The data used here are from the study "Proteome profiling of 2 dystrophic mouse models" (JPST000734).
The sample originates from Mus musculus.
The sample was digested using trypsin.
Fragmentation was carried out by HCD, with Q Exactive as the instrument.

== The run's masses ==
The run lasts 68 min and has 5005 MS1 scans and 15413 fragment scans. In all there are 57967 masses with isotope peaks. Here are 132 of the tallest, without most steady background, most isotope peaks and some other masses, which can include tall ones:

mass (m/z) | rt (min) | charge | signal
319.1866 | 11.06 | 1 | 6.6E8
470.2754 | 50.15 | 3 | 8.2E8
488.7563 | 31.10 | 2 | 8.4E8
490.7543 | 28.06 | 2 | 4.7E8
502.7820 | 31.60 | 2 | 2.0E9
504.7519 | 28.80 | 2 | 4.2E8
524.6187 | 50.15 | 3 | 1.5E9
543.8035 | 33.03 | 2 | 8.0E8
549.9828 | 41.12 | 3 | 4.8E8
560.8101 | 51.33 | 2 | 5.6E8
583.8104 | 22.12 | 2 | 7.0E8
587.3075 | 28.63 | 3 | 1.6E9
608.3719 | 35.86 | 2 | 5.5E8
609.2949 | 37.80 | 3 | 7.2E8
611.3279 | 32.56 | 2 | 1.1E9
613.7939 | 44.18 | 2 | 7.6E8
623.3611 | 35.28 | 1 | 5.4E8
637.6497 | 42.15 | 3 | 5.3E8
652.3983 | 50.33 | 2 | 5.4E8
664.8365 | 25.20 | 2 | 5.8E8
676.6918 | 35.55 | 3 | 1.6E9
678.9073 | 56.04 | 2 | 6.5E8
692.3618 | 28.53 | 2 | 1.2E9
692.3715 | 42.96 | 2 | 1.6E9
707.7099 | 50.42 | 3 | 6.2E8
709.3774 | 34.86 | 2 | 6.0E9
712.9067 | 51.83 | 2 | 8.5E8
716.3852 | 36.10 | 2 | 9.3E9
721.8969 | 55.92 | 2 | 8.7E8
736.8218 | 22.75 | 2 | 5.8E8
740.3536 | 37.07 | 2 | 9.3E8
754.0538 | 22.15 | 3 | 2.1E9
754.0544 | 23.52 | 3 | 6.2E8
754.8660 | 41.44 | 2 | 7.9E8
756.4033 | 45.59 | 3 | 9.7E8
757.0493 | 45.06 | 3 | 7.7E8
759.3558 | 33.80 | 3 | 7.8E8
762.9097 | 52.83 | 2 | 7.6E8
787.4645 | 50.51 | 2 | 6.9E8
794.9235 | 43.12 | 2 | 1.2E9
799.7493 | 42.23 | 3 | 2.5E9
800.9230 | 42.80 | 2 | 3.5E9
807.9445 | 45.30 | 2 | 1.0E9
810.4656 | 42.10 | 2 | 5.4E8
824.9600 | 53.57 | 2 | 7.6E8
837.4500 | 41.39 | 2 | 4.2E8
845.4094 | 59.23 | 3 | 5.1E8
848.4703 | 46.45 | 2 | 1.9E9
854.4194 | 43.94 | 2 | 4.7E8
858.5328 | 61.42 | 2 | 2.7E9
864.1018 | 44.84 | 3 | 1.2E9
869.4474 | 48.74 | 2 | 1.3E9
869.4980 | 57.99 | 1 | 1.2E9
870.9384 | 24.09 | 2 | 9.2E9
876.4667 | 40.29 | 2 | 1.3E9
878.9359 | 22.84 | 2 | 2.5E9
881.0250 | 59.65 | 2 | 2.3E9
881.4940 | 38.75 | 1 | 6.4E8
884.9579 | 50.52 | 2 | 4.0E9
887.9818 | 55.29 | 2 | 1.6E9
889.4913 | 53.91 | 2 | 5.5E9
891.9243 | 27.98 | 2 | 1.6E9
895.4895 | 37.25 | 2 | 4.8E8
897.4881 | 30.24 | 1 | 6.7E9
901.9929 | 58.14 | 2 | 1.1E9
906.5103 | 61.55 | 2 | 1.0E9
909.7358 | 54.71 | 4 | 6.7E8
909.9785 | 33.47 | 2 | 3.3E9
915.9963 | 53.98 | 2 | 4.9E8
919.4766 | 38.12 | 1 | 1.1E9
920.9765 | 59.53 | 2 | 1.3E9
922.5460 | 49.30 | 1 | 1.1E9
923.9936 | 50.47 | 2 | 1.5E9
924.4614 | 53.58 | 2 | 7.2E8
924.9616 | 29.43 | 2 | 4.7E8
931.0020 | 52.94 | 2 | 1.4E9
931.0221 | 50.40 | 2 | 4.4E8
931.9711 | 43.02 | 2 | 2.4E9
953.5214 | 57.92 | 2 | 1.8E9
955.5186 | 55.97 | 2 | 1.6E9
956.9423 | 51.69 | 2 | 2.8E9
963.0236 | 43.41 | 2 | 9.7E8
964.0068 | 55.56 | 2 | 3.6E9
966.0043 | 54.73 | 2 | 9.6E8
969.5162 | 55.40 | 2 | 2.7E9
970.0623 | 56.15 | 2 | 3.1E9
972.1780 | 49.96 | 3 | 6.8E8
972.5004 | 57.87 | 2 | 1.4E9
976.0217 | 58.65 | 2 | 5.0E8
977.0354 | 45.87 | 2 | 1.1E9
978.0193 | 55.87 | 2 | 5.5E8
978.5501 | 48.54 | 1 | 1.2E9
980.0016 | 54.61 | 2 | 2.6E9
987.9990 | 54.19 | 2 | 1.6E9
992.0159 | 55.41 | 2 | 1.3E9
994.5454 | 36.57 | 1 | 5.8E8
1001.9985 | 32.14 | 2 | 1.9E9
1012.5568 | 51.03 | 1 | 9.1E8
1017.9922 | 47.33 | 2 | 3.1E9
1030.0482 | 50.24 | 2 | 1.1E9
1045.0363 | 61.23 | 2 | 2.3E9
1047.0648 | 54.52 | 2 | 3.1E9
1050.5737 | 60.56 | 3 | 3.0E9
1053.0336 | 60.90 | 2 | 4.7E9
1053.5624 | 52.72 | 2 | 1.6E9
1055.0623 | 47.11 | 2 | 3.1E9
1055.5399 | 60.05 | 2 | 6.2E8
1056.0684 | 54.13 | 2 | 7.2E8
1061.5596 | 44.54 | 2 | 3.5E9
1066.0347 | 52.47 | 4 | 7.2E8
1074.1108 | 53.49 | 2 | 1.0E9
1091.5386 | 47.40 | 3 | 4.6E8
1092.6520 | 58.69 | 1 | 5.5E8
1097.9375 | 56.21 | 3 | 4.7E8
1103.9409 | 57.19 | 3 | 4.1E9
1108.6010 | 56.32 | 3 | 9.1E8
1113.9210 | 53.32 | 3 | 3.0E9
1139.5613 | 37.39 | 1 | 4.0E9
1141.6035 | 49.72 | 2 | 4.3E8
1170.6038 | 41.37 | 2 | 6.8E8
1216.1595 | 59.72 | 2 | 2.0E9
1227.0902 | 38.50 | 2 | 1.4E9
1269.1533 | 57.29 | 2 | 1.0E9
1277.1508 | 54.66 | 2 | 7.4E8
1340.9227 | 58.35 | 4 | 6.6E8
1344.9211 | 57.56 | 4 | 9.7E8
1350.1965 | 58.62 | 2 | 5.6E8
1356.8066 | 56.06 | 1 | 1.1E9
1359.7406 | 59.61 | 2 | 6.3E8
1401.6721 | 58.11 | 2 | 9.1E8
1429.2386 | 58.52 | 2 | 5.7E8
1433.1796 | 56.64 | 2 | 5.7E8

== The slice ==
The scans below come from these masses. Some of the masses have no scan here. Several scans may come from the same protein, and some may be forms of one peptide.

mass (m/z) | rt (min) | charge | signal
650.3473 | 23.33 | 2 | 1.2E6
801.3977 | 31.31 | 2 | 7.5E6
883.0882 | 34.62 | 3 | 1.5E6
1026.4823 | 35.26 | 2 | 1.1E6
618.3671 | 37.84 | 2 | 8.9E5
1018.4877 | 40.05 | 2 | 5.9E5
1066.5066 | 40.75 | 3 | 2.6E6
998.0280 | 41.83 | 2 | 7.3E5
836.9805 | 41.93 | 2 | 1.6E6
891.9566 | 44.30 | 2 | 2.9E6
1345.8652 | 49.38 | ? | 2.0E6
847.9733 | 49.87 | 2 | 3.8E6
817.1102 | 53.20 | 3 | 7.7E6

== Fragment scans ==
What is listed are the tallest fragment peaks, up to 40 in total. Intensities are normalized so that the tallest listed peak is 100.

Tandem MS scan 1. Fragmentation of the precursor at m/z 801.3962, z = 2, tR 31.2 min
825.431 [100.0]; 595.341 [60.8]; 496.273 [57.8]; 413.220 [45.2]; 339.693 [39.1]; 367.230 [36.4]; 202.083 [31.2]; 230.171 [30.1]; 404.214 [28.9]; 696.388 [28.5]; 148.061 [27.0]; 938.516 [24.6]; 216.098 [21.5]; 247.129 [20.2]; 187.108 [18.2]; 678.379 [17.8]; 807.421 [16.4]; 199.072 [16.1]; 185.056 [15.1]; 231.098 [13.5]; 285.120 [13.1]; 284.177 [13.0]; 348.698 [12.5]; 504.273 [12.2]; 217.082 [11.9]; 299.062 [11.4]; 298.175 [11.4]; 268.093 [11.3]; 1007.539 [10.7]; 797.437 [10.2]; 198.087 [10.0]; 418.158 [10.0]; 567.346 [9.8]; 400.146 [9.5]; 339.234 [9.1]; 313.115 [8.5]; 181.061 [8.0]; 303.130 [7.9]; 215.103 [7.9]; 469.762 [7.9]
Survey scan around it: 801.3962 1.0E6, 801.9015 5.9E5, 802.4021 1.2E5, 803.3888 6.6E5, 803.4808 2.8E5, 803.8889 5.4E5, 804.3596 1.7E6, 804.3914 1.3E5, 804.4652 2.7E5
Possible peptides:
1) (tmt)-HEVTEISNTDVE: almost certain
From: AHNAK nucleoprotein (Ahnak, E9Q616)
Peak labels:
  148.06 y1
  187.11 int. DV-CO
  198.09 int. NT-H2O
  199.07 int. TD-H2O
  202.08 int. SN
  215.10 int. DV
  216.10 int. NT
  217.08 int. TD
  230.17 whole tag
  231.10 int. TE
  247.13 y2
  285.12 int. SNT-H2O
  303.13 int. SNT
  339.23 a1
  367.23 b1
  418.16 int. SNTD
  469.76 b6(2+)
  496.27 b2
  504.27 b7-H2O(2+)
  567.35 a3
  595.34 b3
  678.38 b4-H2O
  696.39 b4
  797.44 a5
  807.42 b5-H2O
  825.43 b5
  938.52 b6
  1007.54 b7-H2O

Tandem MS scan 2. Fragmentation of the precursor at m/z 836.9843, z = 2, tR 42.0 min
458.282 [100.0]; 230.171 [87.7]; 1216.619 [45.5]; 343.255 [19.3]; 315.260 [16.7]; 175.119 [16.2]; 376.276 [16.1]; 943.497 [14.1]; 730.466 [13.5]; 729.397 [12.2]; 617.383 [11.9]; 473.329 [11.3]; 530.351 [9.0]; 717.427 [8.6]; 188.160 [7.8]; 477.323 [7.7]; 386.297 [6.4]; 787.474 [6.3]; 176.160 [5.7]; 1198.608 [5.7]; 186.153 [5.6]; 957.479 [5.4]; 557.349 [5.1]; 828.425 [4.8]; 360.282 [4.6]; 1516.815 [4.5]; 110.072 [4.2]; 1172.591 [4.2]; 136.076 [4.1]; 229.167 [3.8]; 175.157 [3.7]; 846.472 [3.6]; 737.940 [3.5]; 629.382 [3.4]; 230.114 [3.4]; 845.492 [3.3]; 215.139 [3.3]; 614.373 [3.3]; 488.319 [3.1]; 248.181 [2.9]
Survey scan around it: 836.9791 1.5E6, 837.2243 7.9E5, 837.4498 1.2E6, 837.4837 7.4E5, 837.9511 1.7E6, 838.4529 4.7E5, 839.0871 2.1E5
Possible peptides:
1) (tmt)-VK(succ)GDVDISGPK(tmt): more likely than not
From: AHNAK nucleoprotein (Ahnak, E9Q616), if the peptide is right
Peak labels:
  230.17 whole tag
  376.28 y1
  473.33 y2
  530.35 y3
  557.35 b2
  614.37 b3
  617.38 y4
  729.40 b4
  730.47 y5
  845.49 y6
  943.50 b6

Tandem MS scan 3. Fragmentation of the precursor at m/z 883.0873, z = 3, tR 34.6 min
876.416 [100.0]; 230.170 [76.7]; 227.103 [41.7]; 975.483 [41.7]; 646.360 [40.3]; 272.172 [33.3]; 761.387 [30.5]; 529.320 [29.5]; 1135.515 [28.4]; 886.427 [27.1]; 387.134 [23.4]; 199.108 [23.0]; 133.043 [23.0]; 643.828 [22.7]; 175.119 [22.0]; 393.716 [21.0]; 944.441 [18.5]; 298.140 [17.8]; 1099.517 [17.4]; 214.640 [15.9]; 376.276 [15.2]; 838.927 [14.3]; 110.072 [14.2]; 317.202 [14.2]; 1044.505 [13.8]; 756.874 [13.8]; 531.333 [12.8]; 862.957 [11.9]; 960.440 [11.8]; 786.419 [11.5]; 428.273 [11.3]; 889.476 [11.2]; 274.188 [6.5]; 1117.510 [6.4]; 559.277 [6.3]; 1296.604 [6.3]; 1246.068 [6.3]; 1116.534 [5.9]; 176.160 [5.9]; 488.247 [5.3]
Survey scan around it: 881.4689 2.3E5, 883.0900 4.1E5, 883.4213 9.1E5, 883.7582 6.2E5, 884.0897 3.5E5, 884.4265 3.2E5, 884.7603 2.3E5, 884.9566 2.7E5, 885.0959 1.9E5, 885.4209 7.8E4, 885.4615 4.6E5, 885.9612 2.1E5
Possible peptides:
1) (tmt)-STLDDDVC(cam)PEAVGSGEAASERPR: almost certain
From: Proline rich basic protein 1 (Prob1, A0A087WR45)
Peak labels:
  133.04 immonium C(cam)
  175.12 y1
  199.11 int. PE-CO
  214.64 y3(2+)
  227.10 int. PE
  230.17 whole tag
  272.17 y2
  298.14 int. PEA
  317.20 b1
  387.13 int. C(cam)PE
  393.72 y7(2+)
  428.27 y3
  531.33 b3
  643.83 y13(2+)
  646.36 b4
  756.87 y15(2+)
  761.39 b5
  786.42 y7
  876.42 b6
  886.43 y17(2+)
  975.48 b7
  1099.52 y11-NH3
  1116.53 y11
  1117.51 b8-H2O
  1135.52 b8

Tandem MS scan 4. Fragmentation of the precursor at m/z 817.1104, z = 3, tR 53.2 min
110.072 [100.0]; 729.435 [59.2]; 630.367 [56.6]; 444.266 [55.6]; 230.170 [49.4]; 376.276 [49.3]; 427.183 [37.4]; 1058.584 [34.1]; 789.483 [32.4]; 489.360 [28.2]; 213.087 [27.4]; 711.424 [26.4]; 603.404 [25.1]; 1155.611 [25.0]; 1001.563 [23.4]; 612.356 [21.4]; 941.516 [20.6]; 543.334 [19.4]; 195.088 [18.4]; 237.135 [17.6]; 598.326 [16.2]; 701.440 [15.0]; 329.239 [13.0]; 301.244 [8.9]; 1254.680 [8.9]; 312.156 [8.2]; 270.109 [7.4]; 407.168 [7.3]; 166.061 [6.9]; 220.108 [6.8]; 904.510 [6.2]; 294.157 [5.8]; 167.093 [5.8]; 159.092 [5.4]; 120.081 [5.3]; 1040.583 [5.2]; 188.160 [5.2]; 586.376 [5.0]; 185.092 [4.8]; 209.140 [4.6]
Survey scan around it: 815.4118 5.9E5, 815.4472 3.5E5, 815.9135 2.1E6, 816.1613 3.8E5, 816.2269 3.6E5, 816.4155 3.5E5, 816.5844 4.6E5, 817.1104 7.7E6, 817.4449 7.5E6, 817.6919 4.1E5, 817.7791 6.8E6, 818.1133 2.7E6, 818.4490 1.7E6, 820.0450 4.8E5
Possible peptides:
1) (tmt)-VDVSVPDVDVHGPDWNLK(tmt): almost certain
From: AHNAK nucleoprotein (Ahnak, E9Q616)
Peak labels:
  110.07 immonium H
  159.09 immonium W
  167.09 int. HG-CO
  185.09 int. PD-CO
  195.09 int. HG
  209.14 int. VH-CO
  213.09 int. PD
  230.17 whole tag
  237.14 int. VH
  270.11 int. GPD
  294.16 int. VHG
  301.24 a1
  312.16 int. VPD
  329.24 b1
  376.28 y1
  407.17 int. HGPD
  427.18 int. PDVD
  444.27 b2
  489.36 y2
  543.33 b3
  586.38 y3-NH3
  598.33 y8(2+)
  603.40 y3
  612.36 b4-H2O
  630.37 b4
  701.44 a5
  711.42 b5-H2O
  729.44 b5
  789.48 y4
  904.51 y5
  941.52 b7
  1001.56 y6
  1040.58 b8
  1058.58 y7
  1155.61 b9
  1254.68 b10

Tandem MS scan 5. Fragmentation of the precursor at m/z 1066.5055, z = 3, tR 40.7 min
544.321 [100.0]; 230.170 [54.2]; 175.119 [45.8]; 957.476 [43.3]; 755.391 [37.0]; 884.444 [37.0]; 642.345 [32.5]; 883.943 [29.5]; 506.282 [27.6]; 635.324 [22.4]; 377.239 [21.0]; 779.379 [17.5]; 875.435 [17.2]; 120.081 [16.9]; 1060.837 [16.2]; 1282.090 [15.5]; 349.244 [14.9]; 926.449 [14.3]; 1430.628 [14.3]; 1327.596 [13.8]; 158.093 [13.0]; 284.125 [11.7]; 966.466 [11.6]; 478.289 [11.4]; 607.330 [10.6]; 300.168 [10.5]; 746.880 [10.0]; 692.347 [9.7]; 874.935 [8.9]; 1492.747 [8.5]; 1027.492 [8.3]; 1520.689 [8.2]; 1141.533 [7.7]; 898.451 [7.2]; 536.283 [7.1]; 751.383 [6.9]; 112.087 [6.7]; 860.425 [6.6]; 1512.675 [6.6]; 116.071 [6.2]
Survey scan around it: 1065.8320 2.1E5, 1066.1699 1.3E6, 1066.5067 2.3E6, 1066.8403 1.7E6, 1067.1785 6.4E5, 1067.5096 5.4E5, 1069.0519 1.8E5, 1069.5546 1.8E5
Possible peptides:
1) (tmt)-FEEGSFTNSSDQEPEGLRPSGGDVQAAR at M+1: highly likely
2) (tmt)-FEEGSFTNSSDQ(deam)EPEGLRPSGGDVQAAR: less likely
From: Xin actin-binding repeat-containing protein 1 (Xirp1, O70373)
Peak labels (first sequence):
  112.09 immonium R-NH3
  120.08 immonium F
  158.09 y1-NH3
  175.12 y1
  230.17 whole tag
  284.13 int. PEG
  300.17 y3-NH3
  349.24 a1
  377.24 b1
  478.29 a2
  506.28 b2
  544.32 y5
  607.33 a3
  635.32 b3
  642.35 y13(2+)
  692.35 b4
  746.88 y15-NH3(2+)
  751.38 a5
  755.39 y15(2+)
  779.38 b5
  860.43 y9
  874.94 y17-H2O(2+)
  875.44 y17-NH3(2+)
  883.94 y17(2+)
  884.44 y17(2+) iso1
  898.45 a6
  926.45 b6
  957.48 y10
  1027.49 b7
  1141.53 b8
  1430.63 b11
  1492.75 y15-NH3

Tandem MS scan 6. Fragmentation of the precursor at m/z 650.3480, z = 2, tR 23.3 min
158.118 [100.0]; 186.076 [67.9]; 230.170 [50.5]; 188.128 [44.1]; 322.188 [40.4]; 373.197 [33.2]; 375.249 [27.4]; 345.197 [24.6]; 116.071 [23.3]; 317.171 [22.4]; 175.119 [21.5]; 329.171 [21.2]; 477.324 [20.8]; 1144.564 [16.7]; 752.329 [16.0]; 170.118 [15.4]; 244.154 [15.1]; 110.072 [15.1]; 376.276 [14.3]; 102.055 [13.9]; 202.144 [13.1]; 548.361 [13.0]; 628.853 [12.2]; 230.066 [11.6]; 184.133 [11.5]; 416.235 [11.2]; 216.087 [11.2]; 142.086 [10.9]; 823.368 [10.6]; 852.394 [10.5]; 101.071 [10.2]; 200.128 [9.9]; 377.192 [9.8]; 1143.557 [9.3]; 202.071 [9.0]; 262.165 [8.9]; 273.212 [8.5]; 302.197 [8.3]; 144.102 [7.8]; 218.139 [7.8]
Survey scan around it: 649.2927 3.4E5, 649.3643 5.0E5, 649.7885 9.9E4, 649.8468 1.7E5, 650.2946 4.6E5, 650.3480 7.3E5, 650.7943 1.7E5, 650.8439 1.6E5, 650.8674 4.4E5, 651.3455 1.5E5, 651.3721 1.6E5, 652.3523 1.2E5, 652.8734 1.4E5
Possible peptides:
1) (tmt)-DAYEDTK(tmt): highly likely
From: Uncharacterized protein (B9EKH3)
Peak labels:
  102.06 immonium E
  230.17 whole tag
  345.20 b1
  376.28 y1
  416.24 b2
  477.32 y2
  823.37 b5

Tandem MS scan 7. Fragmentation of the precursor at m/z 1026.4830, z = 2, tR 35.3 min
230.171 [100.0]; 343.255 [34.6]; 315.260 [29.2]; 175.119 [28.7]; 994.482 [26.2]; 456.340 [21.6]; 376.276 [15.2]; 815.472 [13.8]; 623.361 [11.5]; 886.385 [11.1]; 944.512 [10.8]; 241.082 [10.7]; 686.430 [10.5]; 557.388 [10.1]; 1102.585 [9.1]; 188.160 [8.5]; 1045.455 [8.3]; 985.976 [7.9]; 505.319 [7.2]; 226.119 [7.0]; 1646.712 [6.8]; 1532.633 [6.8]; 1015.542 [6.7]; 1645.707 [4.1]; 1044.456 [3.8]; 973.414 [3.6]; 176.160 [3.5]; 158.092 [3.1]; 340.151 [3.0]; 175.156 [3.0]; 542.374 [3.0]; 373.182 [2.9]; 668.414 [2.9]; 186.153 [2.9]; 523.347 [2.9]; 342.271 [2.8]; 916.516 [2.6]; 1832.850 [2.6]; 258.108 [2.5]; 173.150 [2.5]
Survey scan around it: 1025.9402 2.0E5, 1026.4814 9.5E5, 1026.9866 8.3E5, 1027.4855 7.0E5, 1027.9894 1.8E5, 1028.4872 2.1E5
Possible peptides:
1) (tmt)-ILTEEEASPQC(cam)QM(ox)DR: almost certain
From: NCK-interacting protein with SH3 domain (Nckipsd, Q9ESJ4)
Peak labels:
  158.09 y1-NH3
  175.12 y1
  230.17 whole tag
  315.26 a1
  343.26 b1
  373.18 y3-CH4SO
  456.34 b2
  557.39 b3
  668.41 b4-H2O
  686.43 b4
  815.47 b5
  886.39 y7-CH4SO
  916.52 a6
  944.51 b6
  973.41 y8-CH4SO
  994.48 precursor-CH4SO(2+)
  1044.46 y9-CH4SO
  1102.59 b8
  1532.63 y13-CH4SO
  1645.71 y14-CH4SO
  1646.71 y14-CH4SO iso1

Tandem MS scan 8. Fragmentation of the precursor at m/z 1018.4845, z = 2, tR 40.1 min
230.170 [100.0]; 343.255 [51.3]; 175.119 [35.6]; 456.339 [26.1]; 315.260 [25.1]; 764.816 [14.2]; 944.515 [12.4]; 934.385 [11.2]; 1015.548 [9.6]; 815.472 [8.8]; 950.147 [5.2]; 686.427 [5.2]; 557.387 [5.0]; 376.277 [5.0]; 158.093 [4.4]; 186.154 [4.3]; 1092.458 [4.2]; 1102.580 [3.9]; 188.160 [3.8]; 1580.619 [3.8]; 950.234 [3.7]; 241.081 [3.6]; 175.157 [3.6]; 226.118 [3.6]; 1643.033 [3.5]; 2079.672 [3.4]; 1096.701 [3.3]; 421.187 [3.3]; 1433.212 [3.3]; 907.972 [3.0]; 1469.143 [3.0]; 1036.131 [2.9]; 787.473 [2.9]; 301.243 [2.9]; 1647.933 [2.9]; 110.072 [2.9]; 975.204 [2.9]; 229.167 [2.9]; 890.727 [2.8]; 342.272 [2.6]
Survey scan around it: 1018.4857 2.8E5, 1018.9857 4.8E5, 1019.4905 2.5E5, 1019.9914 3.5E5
Against scan 7, the neutral mass is about 16.00 Da lighter. The peaks in common include scan 7's b1, b2, b3, b4, b5, b6, b8 and y1.
Possible peptides:
1) (tmt)-ILTEEEASPQC(cam)QMDR: almost certain
From: NCK-interacting protein with SH3 domain (Nckipsd, Q9ESJ4)
Peak labels:
  158.09 y1-NH3
  175.12 y1
  226.12 int. PQ
  230.17 whole tag
  315.26 a1
  343.26 b1
  421.19 y3
  456.34 b2
  557.39 b3
  686.43 b4
  787.47 a5
  815.47 b5
  934.39 y7
  944.52 b6
  1015.55 b7
  1092.46 y9
  1102.58 b8
  1580.62 y13

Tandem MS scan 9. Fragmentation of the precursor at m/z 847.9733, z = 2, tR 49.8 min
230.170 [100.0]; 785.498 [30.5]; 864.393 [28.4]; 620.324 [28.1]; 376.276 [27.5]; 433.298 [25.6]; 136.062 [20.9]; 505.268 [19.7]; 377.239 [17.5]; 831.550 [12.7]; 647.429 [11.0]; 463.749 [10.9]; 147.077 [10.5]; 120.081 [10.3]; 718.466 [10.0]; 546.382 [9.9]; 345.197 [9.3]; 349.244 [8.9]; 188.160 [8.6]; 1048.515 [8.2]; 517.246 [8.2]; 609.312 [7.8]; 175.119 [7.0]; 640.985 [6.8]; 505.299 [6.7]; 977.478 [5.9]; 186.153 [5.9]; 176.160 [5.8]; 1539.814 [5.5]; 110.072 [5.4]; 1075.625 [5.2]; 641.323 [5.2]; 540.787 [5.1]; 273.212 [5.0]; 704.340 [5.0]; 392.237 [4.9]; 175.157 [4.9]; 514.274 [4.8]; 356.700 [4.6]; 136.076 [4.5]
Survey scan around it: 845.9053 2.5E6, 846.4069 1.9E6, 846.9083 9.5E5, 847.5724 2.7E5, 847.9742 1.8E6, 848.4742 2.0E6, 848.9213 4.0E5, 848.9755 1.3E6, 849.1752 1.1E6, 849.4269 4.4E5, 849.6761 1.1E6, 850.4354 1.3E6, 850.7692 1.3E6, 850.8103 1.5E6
Possible peptides:
1) (tmt)-FQDEDLATLGK(tmt): almost certain
From: Polyamine deacetylase HDAC10 (Hdac10, Q6P3E7)
Peak labels:
  120.08 immonium F
  230.17 whole tag
  349.24 a1
  376.28 y1
  377.24 b1
  433.30 y2
  505.30 b2
  546.38 y3
  620.32 b3
  647.43 y4
  718.47 y5
  831.55 y6
  864.39 b5
  977.48 b6
  1048.52 b7
  1075.63 y8

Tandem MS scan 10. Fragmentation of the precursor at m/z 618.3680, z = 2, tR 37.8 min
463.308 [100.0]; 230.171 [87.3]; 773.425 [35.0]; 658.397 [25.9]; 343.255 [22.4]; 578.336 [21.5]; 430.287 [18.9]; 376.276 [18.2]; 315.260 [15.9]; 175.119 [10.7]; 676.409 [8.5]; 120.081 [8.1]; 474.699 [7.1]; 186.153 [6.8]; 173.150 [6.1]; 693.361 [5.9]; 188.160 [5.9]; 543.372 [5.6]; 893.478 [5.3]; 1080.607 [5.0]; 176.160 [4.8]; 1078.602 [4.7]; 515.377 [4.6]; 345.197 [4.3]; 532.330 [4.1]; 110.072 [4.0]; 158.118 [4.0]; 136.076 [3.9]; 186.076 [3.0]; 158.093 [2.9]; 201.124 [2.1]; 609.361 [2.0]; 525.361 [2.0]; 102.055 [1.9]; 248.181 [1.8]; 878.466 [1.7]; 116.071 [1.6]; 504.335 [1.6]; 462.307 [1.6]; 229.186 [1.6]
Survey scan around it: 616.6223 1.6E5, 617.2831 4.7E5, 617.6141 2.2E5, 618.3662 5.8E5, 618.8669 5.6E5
Possible peptides:
1) (tmt)-TVIDDSK(tmt): almost certain
From: Aryl-hydrocarbon-interacting protein-like 1 (Aipl1, Q924K1)
Peak labels:
  230.17 whole tag
  376.28 y1
  430.29 b2
  463.31 y2
  515.38 a3
  525.36 b3-H2O
  543.37 b3
  578.34 y3
  609.36 precursor-H2O(2+)
  658.40 b4
  693.36 y4
  773.43 b5

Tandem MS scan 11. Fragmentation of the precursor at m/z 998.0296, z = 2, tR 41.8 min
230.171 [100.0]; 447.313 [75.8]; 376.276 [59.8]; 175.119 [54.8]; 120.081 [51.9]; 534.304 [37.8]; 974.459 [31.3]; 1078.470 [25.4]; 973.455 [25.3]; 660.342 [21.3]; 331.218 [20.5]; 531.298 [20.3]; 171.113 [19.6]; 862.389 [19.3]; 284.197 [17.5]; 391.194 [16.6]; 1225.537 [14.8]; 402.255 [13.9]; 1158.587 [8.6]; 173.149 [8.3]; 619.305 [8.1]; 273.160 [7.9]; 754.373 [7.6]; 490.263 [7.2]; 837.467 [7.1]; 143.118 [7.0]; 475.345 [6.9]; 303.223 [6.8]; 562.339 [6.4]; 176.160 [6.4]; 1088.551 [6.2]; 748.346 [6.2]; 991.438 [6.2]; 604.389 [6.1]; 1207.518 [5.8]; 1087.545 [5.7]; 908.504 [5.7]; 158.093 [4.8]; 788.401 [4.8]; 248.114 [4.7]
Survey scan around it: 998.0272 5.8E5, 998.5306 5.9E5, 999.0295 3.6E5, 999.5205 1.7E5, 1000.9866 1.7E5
Possible peptides:
1) (tmt)-TAEEQGELAFQDAK(tmt): almost certain
Peak labels:
  120.08 immonium F
  230.17 whole tag
  303.22 a1
  331.22 b1
  376.28 y1
  402.26 b2
  447.31 y2
  531.30 b3
  562.34 y3
  660.34 b4
  788.40 b5
  837.47 y5
  908.50 y6
  974.46 b7
  1087.55 b8
  1088.55 b8 iso1
  1158.59 b9

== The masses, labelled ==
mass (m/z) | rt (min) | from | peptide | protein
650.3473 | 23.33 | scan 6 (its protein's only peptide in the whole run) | (tmt)-DAYEDTK(tmt) | Uncharacterized protein (B9EKH3) (rests on one peptide)
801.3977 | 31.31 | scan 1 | (tmt)-HEVTEISNTDVE | Ahnak
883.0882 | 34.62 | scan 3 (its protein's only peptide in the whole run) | (tmt)-STLDDDVC(cam)PEAVGSGEAASERPR | Prob1 (rests on one peptide)
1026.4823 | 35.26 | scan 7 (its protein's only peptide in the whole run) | (tmt)-ILTEEEASPQC(cam)QM(ox)DR | Nckipsd (rests on one peptide)
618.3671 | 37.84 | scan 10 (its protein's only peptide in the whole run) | (tmt)-TVIDDSK(tmt) | Aipl1 (rests on one peptide)
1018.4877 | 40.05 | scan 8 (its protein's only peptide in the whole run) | (tmt)-ILTEEEASPQC(cam)QMDR | Nckipsd (rests on one peptide)
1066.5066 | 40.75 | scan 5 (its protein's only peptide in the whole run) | (tmt)-FEEGSFTNSSDQEPEGLRPSGGDVQAAR at M+1 | Xirp1 (rests on one peptide)
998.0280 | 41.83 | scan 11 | (tmt)-TAEEQGELAFQDAK(tmt) | -
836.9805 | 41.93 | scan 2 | (tmt)-VK(succ)GDVDISGPK(tmt) (uncertain) | Ahnak, if the peptide is right
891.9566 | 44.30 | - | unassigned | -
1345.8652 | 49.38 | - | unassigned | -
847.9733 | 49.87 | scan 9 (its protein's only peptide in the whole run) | (tmt)-FQDEDLATLGK(tmt) | Hdac10 (rests on one peptide)
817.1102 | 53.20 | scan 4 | (tmt)-VDVSVPDVDVHGPDWNLK(tmt) | Ahnak

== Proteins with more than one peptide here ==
- Scans 1 and 4: 2 peptides of AHNAK nucleoprotein (Ahnak, E9Q616). These scans cover residues 188-199 and 979-996 of its 5656 residues. Scan 2 may belong here too.